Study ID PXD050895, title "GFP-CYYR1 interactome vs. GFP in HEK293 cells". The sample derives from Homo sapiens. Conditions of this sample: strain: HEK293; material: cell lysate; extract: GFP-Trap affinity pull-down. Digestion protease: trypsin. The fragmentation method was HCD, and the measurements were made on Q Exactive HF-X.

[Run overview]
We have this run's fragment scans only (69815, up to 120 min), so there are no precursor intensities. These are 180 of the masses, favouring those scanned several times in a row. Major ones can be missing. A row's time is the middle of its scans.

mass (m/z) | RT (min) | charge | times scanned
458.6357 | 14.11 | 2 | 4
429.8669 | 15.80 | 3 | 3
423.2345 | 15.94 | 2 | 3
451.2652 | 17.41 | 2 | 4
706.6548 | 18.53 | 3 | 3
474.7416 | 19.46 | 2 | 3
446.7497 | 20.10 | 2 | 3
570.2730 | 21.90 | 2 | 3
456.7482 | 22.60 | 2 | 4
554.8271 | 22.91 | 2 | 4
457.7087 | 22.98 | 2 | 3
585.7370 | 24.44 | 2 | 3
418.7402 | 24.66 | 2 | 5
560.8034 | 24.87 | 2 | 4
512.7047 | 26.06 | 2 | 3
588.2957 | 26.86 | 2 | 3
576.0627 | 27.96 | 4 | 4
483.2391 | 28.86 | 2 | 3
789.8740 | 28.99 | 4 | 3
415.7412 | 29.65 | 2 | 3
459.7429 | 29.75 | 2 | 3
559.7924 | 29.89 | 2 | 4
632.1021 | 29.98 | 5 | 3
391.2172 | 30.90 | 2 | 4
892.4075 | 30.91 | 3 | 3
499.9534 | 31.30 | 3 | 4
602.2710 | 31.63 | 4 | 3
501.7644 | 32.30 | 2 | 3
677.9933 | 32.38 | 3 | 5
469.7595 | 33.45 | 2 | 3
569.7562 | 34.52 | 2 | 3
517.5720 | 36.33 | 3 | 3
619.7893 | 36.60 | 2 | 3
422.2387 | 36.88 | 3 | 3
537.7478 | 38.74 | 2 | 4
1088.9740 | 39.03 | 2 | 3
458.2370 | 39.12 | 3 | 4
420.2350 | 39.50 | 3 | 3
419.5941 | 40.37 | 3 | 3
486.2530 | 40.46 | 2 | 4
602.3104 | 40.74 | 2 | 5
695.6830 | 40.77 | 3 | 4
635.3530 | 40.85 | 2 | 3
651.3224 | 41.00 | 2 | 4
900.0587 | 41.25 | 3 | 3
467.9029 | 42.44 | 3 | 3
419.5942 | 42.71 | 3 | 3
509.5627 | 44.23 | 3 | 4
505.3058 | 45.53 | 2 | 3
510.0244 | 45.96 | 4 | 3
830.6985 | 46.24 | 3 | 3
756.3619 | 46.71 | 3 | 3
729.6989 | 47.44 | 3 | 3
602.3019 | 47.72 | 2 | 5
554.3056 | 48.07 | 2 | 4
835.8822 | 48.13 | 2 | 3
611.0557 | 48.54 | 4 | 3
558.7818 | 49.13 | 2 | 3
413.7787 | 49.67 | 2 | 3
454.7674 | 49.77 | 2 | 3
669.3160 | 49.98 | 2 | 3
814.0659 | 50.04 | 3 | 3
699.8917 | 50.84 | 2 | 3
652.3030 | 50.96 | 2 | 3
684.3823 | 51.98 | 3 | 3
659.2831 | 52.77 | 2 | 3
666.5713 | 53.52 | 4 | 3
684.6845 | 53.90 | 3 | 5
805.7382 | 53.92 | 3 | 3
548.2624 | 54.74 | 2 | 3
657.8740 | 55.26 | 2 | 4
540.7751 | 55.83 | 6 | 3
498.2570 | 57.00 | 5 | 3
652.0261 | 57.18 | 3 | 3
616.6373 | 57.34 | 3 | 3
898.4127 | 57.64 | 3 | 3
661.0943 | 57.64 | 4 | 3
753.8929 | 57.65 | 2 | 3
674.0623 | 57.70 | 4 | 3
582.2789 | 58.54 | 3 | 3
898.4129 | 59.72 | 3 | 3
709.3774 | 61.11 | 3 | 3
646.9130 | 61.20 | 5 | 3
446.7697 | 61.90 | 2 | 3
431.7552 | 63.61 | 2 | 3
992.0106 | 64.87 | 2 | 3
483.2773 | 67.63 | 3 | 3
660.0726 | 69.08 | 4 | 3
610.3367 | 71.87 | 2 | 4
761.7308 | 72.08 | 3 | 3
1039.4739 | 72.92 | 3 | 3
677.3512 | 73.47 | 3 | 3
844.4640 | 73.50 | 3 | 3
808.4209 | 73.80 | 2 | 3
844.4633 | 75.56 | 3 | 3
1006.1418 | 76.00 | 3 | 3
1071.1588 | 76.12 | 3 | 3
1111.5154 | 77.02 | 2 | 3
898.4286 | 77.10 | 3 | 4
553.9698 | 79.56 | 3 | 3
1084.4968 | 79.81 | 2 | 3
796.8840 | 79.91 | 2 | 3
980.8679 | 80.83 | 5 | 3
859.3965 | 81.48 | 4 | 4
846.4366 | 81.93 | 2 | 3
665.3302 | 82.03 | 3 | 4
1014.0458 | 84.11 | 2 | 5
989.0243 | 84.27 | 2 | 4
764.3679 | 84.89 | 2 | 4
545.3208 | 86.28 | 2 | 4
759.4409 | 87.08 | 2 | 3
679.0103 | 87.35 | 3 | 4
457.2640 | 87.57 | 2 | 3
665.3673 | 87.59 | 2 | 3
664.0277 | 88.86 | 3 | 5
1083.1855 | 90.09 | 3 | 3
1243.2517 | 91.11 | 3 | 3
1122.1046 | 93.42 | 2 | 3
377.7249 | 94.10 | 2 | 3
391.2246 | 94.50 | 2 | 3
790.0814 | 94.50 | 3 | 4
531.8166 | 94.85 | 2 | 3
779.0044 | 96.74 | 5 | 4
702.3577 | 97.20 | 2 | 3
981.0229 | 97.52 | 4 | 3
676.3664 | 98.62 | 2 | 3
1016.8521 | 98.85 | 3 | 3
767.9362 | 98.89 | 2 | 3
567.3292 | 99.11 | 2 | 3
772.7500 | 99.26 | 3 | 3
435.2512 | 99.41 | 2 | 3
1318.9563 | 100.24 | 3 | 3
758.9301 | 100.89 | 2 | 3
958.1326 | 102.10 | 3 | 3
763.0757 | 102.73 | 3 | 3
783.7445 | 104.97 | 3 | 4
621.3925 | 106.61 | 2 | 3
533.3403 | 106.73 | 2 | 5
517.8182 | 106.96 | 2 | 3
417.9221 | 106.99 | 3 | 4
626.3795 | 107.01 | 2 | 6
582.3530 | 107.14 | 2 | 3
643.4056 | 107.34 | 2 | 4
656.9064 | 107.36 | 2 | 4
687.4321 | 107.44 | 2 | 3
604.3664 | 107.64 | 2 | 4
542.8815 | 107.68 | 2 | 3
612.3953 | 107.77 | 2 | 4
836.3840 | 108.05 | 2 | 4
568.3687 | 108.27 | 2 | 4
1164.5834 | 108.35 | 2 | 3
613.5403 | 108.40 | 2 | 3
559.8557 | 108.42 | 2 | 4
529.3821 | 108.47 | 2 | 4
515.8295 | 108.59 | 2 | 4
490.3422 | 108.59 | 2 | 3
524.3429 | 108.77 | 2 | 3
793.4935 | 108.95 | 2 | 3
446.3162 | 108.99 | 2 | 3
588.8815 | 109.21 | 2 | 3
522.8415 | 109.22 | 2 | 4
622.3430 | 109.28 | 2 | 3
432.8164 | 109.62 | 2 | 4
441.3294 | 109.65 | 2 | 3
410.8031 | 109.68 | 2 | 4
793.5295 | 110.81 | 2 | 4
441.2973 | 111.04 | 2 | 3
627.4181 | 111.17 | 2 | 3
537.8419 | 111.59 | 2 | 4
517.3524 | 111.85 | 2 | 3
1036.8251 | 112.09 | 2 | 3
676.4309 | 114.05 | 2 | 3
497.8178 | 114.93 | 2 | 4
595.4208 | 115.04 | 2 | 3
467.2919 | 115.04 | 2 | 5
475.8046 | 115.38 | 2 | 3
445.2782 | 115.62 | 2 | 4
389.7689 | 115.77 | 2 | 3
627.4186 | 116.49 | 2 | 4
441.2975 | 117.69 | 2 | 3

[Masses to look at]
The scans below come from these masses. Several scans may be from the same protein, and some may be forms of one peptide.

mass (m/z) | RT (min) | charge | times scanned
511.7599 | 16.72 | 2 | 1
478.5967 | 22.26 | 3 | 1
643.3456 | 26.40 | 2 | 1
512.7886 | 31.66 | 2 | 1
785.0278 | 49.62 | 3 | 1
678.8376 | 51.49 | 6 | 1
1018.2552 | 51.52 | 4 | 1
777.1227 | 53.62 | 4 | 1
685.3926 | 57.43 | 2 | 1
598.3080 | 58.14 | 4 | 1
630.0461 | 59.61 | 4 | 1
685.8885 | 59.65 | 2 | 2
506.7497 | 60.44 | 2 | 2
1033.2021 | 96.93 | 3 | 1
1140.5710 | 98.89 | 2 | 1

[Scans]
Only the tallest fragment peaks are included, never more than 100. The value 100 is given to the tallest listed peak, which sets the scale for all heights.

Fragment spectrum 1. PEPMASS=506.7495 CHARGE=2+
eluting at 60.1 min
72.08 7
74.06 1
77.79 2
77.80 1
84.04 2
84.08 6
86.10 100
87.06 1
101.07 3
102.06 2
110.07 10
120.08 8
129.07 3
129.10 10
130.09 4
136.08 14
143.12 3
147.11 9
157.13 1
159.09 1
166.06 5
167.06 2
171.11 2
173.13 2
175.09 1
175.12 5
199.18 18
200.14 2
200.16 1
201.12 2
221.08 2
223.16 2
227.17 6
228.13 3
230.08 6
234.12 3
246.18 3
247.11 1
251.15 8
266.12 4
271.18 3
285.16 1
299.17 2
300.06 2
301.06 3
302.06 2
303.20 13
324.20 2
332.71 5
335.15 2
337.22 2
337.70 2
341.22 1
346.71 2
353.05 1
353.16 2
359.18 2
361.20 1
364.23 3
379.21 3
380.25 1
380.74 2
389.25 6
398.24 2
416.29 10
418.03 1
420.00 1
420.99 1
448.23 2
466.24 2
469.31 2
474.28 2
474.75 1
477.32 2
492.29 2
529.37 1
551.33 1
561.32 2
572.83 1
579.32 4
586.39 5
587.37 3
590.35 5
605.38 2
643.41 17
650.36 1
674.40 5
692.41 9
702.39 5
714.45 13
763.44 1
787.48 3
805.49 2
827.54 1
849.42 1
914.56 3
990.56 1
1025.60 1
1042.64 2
Best candidate: YM(ox)DLLWR
Estimated probability: 99%
Lower-ranked matches: -
Source protein: Nuclear pore complex protein Nup155 (NUP155, O75694)
Assigned peaks: 86.10 (immonium L/I); 136.08 (immonium Y); 159.09 (immonium W); 175.12 (y1); 247.11 (b2-CH4SO); 361.20 (y2); 474.28 (y3); 474.75 (precursor-CH4SO++); 587.37 (y4); 702.39 (y5)
Another precursor seems to contribute: LLIHQSLAGGIIGVK [z=3] - 147.11 (y1); 227.17 (b2); 246.18 (y2); 303.20 (y3); 416.29 (y4); 477.32 (b4); 529.37 (y5); 586.39 (y6); 605.38 (b5); 643.41 (y7); 692.41 (b6); 714.45 (y8); 805.49 (b7); 827.54 (y9)

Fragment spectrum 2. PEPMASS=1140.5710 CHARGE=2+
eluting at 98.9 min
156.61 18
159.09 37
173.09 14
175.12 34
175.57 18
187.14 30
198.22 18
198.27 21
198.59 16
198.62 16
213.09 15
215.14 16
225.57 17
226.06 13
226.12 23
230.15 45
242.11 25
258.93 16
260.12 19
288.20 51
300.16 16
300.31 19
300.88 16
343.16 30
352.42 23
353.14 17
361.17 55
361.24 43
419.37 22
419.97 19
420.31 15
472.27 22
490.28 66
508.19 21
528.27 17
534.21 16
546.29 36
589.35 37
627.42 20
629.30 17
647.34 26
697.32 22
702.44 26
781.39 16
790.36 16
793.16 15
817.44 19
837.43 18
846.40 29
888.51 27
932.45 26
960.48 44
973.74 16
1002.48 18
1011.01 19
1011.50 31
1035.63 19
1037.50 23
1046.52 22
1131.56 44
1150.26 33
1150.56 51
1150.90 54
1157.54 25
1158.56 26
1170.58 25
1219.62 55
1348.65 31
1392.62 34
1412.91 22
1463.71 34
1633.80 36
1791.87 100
Best candidate: TSATKGTGLDEAMEWLVETLK
Estimated probability: 99%
Lower-ranked matches: -
Source protein: ADP-ribosylation factor-like protein 1 (ARL1, P40616)
Assigned peaks: 159.09 (immonium W); 173.09 (int(AT)); 187.14 (int(TL-CO)); 215.14 (int(TL)); 230.15 (int(TK)); 242.11 (b3-H2O); 260.12 (b3); 343.16 (b4-H2O); 361.17 (b4); 361.24 (y3); 472.27 (y4-H2O); 490.28 (y4); 528.27 (b6-H2O); 546.29 (b6); 589.35 (y5); 647.34 (b7); 702.44 (y6); 817.44 (b9); 846.40 (b16++); 888.51 (y7); 932.45 (b10); 960.48 (y17++); 1002.48 (b19-NH3++); 1011.01 (y18++); 1011.50 (y18++ 13C); 1046.52 (y19++); 1131.56 (precursor-H2O++); 1219.62 (y10); 1348.65 (y11); 1392.62 (b14); 1463.71 (y12); 1633.80 (y14); 1791.87 (y16)

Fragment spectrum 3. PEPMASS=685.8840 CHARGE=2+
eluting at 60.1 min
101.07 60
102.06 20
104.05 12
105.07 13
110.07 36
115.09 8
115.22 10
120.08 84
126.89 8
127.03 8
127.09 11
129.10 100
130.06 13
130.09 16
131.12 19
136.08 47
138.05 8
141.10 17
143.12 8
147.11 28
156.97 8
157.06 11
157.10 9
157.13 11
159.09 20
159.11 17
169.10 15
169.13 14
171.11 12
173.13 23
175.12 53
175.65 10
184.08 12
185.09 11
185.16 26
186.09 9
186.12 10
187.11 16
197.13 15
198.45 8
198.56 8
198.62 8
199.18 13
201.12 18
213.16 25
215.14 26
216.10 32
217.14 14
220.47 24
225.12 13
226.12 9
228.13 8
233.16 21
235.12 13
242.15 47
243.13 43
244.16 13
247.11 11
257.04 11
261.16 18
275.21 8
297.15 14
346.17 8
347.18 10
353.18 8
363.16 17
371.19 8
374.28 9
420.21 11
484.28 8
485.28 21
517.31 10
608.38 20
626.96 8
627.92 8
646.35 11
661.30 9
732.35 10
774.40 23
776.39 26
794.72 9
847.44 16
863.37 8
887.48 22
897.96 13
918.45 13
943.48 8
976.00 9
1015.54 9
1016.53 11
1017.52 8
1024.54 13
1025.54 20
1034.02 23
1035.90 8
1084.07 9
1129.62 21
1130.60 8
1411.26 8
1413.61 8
Best candidate: IQLQ(deam)IQETLQR
Estimated probability: 90%
Lower-ranked matches: -
Source protein: Nuclear pore complex protein Nup155 (NUP155, O75694)
Assigned peaks: 101.07 (immonium Q); 102.06 (immonium E); 175.12 (y1); 225.12 (b2-NH3); 242.15 (b2); 484.28 (b4); 517.31 (y4); 646.35 (y5); 774.40 (y6); 887.48 (y7); 1016.53 (y8); 1129.62 (y9)

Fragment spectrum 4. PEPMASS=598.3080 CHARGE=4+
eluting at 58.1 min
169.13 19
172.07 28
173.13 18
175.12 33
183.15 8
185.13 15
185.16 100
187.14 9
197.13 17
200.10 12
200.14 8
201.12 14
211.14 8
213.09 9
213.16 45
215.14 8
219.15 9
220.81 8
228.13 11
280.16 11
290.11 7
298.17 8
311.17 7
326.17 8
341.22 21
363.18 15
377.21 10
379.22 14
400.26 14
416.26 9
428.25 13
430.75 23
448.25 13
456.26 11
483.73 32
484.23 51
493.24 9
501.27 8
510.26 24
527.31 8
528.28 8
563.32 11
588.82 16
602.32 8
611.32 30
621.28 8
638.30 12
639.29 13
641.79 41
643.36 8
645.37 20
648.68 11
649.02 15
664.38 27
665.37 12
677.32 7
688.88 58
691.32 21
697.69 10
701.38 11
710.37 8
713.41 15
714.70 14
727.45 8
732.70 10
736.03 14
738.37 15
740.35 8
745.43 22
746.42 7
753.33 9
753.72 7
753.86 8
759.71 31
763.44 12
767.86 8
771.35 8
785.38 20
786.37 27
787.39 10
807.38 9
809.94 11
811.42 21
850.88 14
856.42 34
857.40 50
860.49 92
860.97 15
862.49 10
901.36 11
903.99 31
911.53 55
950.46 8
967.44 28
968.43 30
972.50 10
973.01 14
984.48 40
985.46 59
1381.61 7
Best candidate: LADM(ox)HSTEISLQQRLEYIAR
Estimated probability: 99%
Lower-ranked matches: -
Source protein: Nuclear pore complex protein Nup155 (NUP155, O75694)
Assigned peaks: 175.12 (y1); 185.13 (b2); 588.82 (y9++); 645.37 (y10++); 648.68 (y16+++); 649.02 (y16+++ 13C); 688.88 (y11++); 697.69 (y17+++); 736.03 (y18+++); 745.43 (y12++); 746.42 (y6-H2O); 759.71 (y19+++); 809.94 (y13++); 901.36 (b8); 903.99 (y15++); 950.46 (b9-CH4SO); 972.50 (y16++); 973.01 (y16++ 13C)
Another precursor seems to contribute: LVQAFQFTDK [z=2] - 213.16 (b2); 341.22 (b3); 363.18 (y3); 510.26 (y4); 785.38 (y6); 856.42 (y7); 984.48 (y8)

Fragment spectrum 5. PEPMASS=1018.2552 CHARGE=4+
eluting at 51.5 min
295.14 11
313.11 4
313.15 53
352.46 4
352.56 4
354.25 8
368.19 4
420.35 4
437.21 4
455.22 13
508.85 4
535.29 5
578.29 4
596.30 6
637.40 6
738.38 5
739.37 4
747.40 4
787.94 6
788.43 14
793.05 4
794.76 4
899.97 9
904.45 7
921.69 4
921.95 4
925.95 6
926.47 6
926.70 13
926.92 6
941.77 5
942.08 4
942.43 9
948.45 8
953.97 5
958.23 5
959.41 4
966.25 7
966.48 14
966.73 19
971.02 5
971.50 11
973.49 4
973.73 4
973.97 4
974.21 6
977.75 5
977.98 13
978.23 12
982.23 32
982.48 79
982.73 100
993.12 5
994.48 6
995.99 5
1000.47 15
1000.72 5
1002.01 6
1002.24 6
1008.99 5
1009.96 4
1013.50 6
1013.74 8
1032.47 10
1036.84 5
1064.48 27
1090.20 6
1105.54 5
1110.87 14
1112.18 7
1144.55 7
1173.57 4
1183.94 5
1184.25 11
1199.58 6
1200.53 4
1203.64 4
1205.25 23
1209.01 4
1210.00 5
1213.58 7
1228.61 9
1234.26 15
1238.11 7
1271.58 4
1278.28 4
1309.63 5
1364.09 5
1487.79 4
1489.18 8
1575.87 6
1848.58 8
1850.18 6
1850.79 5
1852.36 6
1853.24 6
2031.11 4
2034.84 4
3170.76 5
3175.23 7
Best candidate: AAPQSPSVPKKPGPPVLSSDPNMLSNEEAGHHFEQM(ox)LK with an M+2 precursor
Estimated probability: 90%
Lower-ranked matches: -
Source protein: Nuclear pore complex protein Nup155 (NUP155, O75694)
Assigned peaks: 368.19 (b4); 437.21 (b5-H2O); 455.22 (b5); 535.29 (y4); 738.38 (b8); 747.40 (y6-CH4SO); 941.77 (y25+++); 948.45 (y7); 971.02 (b20++); 982.23 (y36++++); 982.48 (y36++++ 13C); 982.73 (y36++++ 13C2); 993.12 (y27+++); 1013.50 (precursor-NH3++++); 1013.74 (precursor-NH3++++ 13C); 1032.47 (y18-CH4SO++); 1064.48 (y18++); 1110.87 (y30+++); 1205.25 (y33+++); 1209.01 (y21++); 1213.58 (y10); 1234.26 (y34+++); 1489.18 (y27++)

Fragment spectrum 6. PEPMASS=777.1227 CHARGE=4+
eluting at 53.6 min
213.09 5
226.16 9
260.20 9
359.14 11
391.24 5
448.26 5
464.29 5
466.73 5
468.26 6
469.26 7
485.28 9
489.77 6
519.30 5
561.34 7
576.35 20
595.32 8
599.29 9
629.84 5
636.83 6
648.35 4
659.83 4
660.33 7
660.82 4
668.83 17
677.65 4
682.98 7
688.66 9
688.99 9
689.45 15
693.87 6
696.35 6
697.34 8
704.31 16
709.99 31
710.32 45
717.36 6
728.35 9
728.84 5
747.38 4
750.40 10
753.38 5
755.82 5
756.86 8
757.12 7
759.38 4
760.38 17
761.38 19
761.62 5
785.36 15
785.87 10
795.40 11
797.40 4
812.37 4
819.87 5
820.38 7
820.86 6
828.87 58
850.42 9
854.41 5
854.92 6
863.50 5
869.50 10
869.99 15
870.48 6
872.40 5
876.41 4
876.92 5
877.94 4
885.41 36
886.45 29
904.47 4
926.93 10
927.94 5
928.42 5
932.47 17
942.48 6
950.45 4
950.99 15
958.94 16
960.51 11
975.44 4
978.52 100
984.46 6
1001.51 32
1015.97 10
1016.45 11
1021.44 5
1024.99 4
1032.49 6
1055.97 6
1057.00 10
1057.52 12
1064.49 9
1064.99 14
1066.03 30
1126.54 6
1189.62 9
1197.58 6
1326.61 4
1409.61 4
Best candidate: KPGPPVLSSDPNM(ox)LSNEEAGHHFEQMLK
Estimated probability: 99%
Lower-ranked matches: -
Source protein: Nuclear pore complex protein Nup155 (NUP155, O75694)
Assigned peaks: 213.09 (int(DP)); 226.16 (b2); 260.20 (y2); 359.14 (int(PNM(ox))); 391.24 (y3); 448.26 (int(PGPPV)); 466.73 (y7++); 489.77 (b10++); 519.30 (y4); 561.34 (int(PGPPVL)); 576.35 (b6); 595.32 (b12++); 599.29 (y10++); 659.83 (b13-H2O++); 660.33 (b13-NH3++); 668.83 (b13++); 677.65 (y17+++); 689.45 (b7); 709.99 (y18+++); 710.32 (y18+++ 13C); 728.35 (y12++); 760.38 (b15-NH3++); 785.36 (y13++); 795.40 (y6); 819.87 (y14-H2O++); 820.38 (y14-NH3++); 828.87 (y14++); 863.50 (b9); 876.41 (y15-H2O++); 876.92 (y15-NH3++); 885.41 (y15++); 932.47 (y7); 958.94 (y16++); 960.51 (b10-H2O); 978.52 (b10); 1015.97 (y17++); 1032.49 (y18-CH4SO++); 1055.97 (y18-NH3++); 1064.49 (y18++); 1064.99 (y18++ 13C); 1126.54 (y9); 1189.62 (b12); 1197.58 (y10); 1326.61 (y11)

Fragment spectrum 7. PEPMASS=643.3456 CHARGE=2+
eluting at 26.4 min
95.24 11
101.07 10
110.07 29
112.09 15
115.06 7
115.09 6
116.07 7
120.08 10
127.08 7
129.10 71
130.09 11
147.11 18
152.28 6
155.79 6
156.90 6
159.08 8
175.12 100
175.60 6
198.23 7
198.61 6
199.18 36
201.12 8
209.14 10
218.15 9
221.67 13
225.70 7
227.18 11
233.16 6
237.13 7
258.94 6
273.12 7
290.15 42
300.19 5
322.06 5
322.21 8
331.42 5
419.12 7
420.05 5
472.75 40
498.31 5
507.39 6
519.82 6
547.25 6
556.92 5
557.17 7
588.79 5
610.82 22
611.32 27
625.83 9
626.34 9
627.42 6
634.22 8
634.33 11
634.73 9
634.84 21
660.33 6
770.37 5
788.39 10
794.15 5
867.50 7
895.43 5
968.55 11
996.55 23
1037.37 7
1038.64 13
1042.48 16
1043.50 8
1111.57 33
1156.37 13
Best candidate: LIDRQLQEDR
Estimated probability: 99%
Lower-ranked matches: -
Source protein: Nuclear pore complex protein Nup155 (NUP155, O75694)
Assigned peaks: 101.07 (immonium Q); 112.09 (immonium R-NH3); 175.12 (y1); 199.18 (a2); 227.18 (b2); 273.12 (y2-NH3); 290.15 (y2); 472.75 (y7++); 498.31 (b4); 547.25 (y4); 634.84 (precursor-NH3++); 660.33 (y5); 770.37 (y6-H2O); 788.39 (y6); 867.50 (b7); 968.55 (a8); 996.55 (b8); 1111.57 (b9)

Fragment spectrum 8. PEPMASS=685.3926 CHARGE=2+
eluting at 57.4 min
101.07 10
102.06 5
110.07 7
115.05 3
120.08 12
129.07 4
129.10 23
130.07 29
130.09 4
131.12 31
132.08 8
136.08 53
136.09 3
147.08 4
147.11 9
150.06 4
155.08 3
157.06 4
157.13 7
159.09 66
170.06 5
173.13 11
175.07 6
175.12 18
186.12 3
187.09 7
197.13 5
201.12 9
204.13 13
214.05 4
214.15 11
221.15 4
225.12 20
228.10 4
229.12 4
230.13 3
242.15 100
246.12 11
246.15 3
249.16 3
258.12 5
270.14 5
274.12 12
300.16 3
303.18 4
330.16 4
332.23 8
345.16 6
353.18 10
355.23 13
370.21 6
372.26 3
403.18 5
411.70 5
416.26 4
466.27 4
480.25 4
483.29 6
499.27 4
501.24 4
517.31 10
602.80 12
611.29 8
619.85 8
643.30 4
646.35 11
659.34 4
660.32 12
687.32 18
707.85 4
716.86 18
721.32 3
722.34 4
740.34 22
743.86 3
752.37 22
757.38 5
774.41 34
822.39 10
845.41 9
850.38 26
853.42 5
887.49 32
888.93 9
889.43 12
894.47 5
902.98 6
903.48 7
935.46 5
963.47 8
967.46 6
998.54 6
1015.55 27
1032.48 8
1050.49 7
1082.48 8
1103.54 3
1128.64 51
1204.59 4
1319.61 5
Compared with scan 3, the neutral mass is about 0.98 Da lighter. The peaks in common include scan 3's b2, y1, y4, y5, y6 and y7. Moved by the same mass: scan 3's b4 to 483.29, y8 to 1015.55, y9 to 1128.64.
Best candidate: IQLQIQETLQR
Estimated probability: 99%
Lower-ranked matches: -
Source protein: Nuclear pore complex protein Nup155 (NUP155, O75694)
Assigned peaks: 101.07 (immonium Q); 102.06 (immonium E); 175.12 (y1); 214.15 (a2); 225.12 (b2-NH3); 242.15 (b2); 303.18 (y2); 355.23 (b3); 370.21 (int(QLQ)); 416.26 (y3); 466.27 (b4-NH3); 483.29 (b4); 499.27 (y8-H2O++); 517.31 (y4); 619.85 (y10-H2O++); 646.35 (y5); 757.38 (y6-NH3); 774.41 (y6); 887.49 (y7); 998.54 (y8-NH3); 1015.55 (y8); 1128.64 (y9)
Another precursor seems to contribute: SSLDNIEMAYAR [z=2] - 175.07 (b2); 403.18 (b4); 480.25 (y4); 611.29 (y5); 740.34 (y6); 853.42 (y7); 967.46 (y8)

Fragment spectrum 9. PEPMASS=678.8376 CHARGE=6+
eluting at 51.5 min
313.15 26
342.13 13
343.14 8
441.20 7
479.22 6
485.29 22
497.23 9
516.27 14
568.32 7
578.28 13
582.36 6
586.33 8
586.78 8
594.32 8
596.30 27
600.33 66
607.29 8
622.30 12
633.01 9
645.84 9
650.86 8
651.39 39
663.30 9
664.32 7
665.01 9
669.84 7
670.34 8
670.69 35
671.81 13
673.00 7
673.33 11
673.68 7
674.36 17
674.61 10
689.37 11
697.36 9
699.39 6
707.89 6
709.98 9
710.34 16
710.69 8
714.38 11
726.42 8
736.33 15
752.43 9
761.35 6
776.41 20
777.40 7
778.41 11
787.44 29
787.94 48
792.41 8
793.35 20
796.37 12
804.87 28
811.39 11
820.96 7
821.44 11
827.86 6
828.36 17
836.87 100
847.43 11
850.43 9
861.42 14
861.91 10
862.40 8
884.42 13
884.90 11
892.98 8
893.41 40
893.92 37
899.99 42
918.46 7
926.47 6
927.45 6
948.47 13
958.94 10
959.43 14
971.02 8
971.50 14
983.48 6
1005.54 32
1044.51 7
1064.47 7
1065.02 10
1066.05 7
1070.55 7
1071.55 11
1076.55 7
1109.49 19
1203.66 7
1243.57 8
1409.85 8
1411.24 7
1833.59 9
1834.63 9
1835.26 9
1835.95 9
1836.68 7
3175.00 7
Compared with scan 6, the neutral mass is about 962.52 Da heavier. Recurring here: scan 6's y16++, y18++ and y18+++. Moved by the same mass, divided by the ion's charge: scan 6's b10++ to 971.02 (b20++ here).
Best candidate: AAPQSPSVPKKPGPPVLSSDPNMLSNEEAGHHFEQM(ox)LK
Estimated probability: 90%
Lower-ranked matches: -
Source protein: Nuclear pore complex protein Nup155 (NUP155, O75694)
Assigned peaks: 313.15 (int(PQS)); 497.23 (int(PQSPS)); 586.33 (b12-NH3++); 596.30 (int(PQSPSV)); 600.33 (y5-CH4SO); 607.29 (y10++); 663.30 (y11-NH3++); 664.32 (y5); 671.81 (y11++); 709.98 (y18+++); 736.33 (y12++); 761.35 (y13-CH4SO++); 793.35 (y13++); 804.87 (y14-CH4SO++); 811.39 (y6); 827.86 (y14-H2O++); 828.36 (y14-NH3++); 836.87 (y14++); 884.42 (y15-H2O++); 884.90 (y15-NH3++); 893.41 (y15++); 948.47 (y7); 958.94 (y16++); 971.02 (b20++); 1064.47 (y18++); 1076.55 (b22++)

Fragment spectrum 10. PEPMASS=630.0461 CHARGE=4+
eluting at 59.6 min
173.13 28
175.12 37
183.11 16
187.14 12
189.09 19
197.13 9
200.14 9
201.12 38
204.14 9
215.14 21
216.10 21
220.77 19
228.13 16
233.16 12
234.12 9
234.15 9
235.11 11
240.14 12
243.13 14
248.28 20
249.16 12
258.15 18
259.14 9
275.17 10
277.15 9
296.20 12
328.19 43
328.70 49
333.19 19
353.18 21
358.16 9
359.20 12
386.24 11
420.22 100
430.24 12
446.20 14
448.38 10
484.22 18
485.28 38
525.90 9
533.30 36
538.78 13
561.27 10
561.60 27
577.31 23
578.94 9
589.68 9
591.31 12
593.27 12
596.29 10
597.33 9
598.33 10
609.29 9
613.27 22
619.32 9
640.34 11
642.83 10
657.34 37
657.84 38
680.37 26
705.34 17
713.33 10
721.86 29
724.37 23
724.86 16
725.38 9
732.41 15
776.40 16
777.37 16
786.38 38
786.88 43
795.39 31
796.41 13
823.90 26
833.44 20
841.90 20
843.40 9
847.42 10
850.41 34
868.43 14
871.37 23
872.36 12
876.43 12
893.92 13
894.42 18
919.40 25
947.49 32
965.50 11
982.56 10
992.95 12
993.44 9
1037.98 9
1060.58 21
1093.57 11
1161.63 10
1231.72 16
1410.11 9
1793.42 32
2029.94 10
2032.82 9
Best candidate: KAMDFYDPARHNEFDFISGTR
Estimated probability: 99%
Lower-ranked matches: -
Source protein: Bifunctional 3'-phosphoadenosine 5'-phosphosulfate synthase 2 (PAPSS2, O95340)
Assigned peaks: 175.12 (y1); 183.11 (b2-NH3); 200.14 (b2); 258.15 (y5-H2O++); 259.14 (y2-NH3); 333.19 (y3); 420.22 (y4); 446.20 (b4); 525.90 (b13+++); 533.30 (y5); 593.27 (b5); 613.27 (b15+++); 680.37 (y6); 705.34 (int(PARHNE)); 795.39 (y7); 823.90 (y14++); 871.37 (b7); 919.40 (b15++); 992.95 (b16++)
Another precursor seems to contribute: VTLNTLQAWSK [z=2] - 201.12 (b2); 234.15 (y2); 619.32 (y5); 732.41 (y6); 947.49 (y8); 1060.58 (y9)

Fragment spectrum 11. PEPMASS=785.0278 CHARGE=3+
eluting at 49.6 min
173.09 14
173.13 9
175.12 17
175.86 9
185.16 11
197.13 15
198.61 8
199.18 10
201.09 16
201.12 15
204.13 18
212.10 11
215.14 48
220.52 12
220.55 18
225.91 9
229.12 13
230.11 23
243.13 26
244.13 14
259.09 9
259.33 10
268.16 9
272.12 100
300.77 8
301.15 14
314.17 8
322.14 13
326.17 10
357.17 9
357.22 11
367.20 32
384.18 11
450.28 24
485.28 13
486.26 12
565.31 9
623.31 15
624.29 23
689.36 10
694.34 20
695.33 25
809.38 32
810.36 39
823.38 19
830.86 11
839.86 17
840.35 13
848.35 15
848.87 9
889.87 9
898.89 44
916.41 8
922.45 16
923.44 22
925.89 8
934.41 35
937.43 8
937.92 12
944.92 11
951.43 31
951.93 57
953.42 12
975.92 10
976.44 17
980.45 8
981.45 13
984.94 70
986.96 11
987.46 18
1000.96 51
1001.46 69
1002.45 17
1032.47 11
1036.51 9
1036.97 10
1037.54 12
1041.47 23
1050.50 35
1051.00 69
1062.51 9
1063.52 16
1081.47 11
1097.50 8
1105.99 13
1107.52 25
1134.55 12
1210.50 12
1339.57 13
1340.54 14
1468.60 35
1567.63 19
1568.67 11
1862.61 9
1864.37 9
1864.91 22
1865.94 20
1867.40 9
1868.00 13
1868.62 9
Best candidate: AAELTATQVEEEEEEEDFRK
Estimated probability: 99%
Lower-ranked matches: -
Source protein: WD repeat and HMG-box DNA-binding protein 1 (WDHD1, O75717)
Assigned peaks: 244.13 (a3); 272.12 (b3); 301.15 (int(ATQ)); 357.17 (int(QVE)); 367.20 (b4-H2O); 450.28 (y3); 486.26 (b5); 565.31 (y4); 694.34 (y5); 823.38 (y6); 839.86 (y13-NH3++); 848.35 (y13++); 889.87 (y14-H2O++); 898.89 (y14++); 925.89 (y15-NH3++); 934.41 (y15++); 975.92 (y16-H2O++); 976.44 (y16-NH3++); 984.94 (y16++); 1032.47 (y17-H2O++); 1041.47 (y17++); 1081.47 (y8); 1097.50 (y18-NH3++); 1105.99 (y18++); 1210.50 (y9); 1339.57 (y10); 1468.60 (y11); 1567.63 (y12)

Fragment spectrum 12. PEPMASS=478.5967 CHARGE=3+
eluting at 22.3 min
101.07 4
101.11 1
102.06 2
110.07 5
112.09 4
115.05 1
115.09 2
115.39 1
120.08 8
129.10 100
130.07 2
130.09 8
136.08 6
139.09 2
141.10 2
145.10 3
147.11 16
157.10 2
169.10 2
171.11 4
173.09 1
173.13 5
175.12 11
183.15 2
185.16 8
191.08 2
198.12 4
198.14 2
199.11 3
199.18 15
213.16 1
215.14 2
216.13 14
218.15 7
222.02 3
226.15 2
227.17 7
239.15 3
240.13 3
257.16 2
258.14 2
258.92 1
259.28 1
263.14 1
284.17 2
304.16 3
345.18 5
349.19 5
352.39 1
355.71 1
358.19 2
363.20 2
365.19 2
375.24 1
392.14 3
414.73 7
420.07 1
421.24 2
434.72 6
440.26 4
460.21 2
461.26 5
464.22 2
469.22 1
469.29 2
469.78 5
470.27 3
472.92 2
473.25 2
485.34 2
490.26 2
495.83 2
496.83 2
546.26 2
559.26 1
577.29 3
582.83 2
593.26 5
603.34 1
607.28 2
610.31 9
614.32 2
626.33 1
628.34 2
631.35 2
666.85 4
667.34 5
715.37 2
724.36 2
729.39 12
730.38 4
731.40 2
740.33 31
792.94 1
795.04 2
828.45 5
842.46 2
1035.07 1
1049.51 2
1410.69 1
Best candidate: KQKPLDFSTNQK
Estimated probability: 90%
Lower-ranked matches: -
Source protein: WD repeat and HMG-box DNA-binding protein 1 (WDHD1, O75717)
Assigned peaks: 101.07 (immonium Q); 101.11 (a1); 120.08 (immonium F); 129.10 (y1-H2O); 130.09 (y1-NH3); 147.11 (y1); 239.15 (b2-H2O); 240.13 (b2-NH3); 257.16 (b2); 258.14 (y2-NH3); 355.71 (b6++); 490.26 (y4); 577.29 (y5); 724.36 (y6)

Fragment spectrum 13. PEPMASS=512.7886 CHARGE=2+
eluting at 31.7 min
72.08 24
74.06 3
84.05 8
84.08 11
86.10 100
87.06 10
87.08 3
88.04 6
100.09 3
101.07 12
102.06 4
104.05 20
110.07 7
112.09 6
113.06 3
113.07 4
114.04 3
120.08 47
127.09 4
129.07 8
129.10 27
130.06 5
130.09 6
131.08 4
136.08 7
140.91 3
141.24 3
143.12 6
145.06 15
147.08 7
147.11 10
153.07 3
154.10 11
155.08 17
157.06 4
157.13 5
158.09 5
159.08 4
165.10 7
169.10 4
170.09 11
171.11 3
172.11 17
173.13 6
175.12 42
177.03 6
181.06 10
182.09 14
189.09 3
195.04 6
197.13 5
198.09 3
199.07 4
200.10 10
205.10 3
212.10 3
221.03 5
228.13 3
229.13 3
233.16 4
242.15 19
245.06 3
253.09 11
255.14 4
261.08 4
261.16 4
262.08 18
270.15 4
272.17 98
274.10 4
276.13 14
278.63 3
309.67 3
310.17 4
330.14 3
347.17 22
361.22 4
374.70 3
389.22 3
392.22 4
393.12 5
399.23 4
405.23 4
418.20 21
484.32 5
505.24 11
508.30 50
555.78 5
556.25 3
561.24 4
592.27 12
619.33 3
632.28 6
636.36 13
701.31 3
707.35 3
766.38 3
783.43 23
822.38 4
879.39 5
Best candidate: AGIFQPHVR
Estimated probability: 98%
Lower-ranked matches: -
Source protein: Nuclear pore complex protein Nup155 (NUP155, O75694)
Assigned peaks: 72.08 (immonium V); 84.05 (immonium Q-NH3); 86.10 (immonium L/I); 101.07 (a2); 110.07 (immonium H); 112.09 (immonium R-NH3); 120.08 (immonium F); 129.07 (b2); 158.09 (y1-NH3); 175.12 (y1); 242.15 (b3); 310.17 (y5-NH3++); 361.22 (a4); 389.22 (b4); 392.22 (y6++); 508.30 (y4); 619.33 (y5-NH3); 636.36 (y5); 783.43 (y6)
Another precursor seems to contribute: FGDSNTVMR [z=2] - 205.10 (b2); 405.23 (y3); 707.35 (y6); 822.38 (y7); 879.39 (y8)

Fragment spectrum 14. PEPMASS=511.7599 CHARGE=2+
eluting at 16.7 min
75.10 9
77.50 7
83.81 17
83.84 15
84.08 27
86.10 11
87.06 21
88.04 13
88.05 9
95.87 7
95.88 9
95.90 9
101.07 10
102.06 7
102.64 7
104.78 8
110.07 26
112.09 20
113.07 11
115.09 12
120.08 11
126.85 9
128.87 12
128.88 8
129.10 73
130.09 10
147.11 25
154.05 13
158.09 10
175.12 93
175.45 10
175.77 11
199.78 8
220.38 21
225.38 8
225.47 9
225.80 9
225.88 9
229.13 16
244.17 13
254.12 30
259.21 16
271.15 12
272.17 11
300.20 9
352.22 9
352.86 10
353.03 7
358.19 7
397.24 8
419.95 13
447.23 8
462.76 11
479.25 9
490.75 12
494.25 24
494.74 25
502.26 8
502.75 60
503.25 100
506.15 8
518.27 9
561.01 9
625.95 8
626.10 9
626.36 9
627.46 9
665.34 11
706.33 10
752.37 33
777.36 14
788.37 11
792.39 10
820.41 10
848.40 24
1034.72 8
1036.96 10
Best candidate: NRSFSNAAR
Estimated probability: 99%
Lower-ranked matches: -
Source protein: Nuclear pore complex protein Nup155 (NUP155, O75694)
Assigned peaks: 87.06 (a1); 112.09 (immonium R-NH3); 120.08 (immonium F); 158.09 (y1-NH3); 175.12 (y1); 229.13 (y2-NH3); 254.12 (b2-NH3); 271.15 (b2); 358.19 (b3); 502.75 (precursor-H2O++); 503.25 (precursor-NH3++); 518.27 (y5); 665.34 (y6); 706.33 (b6); 752.37 (y7); 777.36 (b7); 820.41 (a8); 848.40 (b8)

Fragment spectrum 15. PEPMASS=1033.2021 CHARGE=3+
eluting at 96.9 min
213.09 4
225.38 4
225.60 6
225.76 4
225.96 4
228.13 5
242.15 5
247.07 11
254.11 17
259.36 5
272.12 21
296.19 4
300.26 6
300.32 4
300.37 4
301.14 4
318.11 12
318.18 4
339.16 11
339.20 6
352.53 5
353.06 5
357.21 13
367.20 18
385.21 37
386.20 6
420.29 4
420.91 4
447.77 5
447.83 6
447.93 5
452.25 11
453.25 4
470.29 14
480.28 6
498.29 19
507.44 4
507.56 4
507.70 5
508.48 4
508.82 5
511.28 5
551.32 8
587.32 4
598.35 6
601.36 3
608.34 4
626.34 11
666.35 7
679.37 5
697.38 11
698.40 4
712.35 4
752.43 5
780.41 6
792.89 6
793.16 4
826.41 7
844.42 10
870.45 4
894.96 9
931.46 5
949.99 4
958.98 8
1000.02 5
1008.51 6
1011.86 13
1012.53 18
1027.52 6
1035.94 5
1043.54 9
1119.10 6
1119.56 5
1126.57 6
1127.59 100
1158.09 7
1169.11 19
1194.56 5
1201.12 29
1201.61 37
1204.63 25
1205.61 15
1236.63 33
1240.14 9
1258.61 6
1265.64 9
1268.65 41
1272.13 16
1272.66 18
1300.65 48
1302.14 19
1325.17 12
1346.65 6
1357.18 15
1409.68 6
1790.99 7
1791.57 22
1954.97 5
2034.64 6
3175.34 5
Best candidate: PSSLLGAAM(ox)PASTSAAALQEALENAGRLIDR
Estimated probability: 90%
Lower-ranked matches: -
Source protein: Nuclear pore complex protein Nup155 (NUP155, O75694)
Assigned peaks: 242.15 (int(LQ)); 254.11 (b3-H2O); 272.12 (b3); 357.21 (a4); 367.20 (b4-H2O); 385.21 (b4); 386.20 (y3-NH3); 470.29 (a5); 480.28 (b5-H2O); 498.29 (b5); 598.35 (a7); 608.34 (b7-H2O); 626.34 (b7); 679.37 (b8-H2O); 697.38 (b8); 826.41 (b9-H2O); 844.42 (b9); 1000.02 (y19++); 1011.86 (precursor-CH4SO+++); 1012.53 (b11); 1027.52 (precursor-NH3+++); 1043.54 (y9); 1119.10 (y22-NH3++); 1127.59 (y22++); 1169.11 (y23-CH4SO++); 1201.12 (y23++); 1204.63 (y24-CH4SO++); 1236.63 (y24++); 1240.14 (y25-CH4SO++); 1268.65 (y26-CH4SO++); 1272.13 (y25++); 1300.65 (y26++); 1357.18 (y27++)

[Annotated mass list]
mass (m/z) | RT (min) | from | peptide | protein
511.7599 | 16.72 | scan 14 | NRSFSNAAR | NUP155
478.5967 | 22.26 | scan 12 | KQKPLDFSTNQK | WDHD1
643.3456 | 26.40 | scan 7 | LIDRQLQEDR | NUP155
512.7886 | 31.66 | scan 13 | AGIFQPHVR | NUP155
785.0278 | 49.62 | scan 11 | AAELTATQVEEEEEEEDFRK | WDHD1
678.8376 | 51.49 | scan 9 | AAPQSPSVPKKPGPPVLSSDPNMLSNEEAGHHFEQM(ox)LK | NUP155
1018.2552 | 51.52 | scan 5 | AAPQSPSVPKKPGPPVLSSDPNMLSNEEAGHHFEQM(ox)LK with an M+2 precursor | NUP155
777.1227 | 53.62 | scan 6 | KPGPPVLSSDPNM(ox)LSNEEAGHHFEQMLK | NUP155
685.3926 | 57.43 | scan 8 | IQLQIQETLQR | NUP155
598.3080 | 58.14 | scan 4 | LADM(ox)HSTEISLQQRLEYIAR | NUP155
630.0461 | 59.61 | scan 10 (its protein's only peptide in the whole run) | KAMDFYDPARHNEFDFISGTR | PAPSS2 (rests on one peptide)
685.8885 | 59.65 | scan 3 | IQLQ(deam)IQETLQR | NUP155
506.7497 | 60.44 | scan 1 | YM(ox)DLLWR | NUP155
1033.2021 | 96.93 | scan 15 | PSSLLGAAM(ox)PASTSAAALQEALENAGRLIDR | NUP155
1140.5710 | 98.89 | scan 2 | TSATKGTGLDEAMEWLVETLK | ARL1

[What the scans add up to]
- Scans 1, 3, 4, 5, 6, 7, 8, 9, 13, 14 and 15: 9 peptides of Nuclear pore complex protein Nup155 (NUP155, O75694). These scans cover residues 2-38, 154-162, 988-1025, 1077-1083, 1088-1096, 1101-1120 and 1153-1163 of its 1391 residues.
- Scans 11 and 12: 2 peptides of WD repeat and HMG-box DNA-binding protein 1 (WDHD1, O75717). These scans cover residues 820-839 and 1109-1120 of its 1129 residues.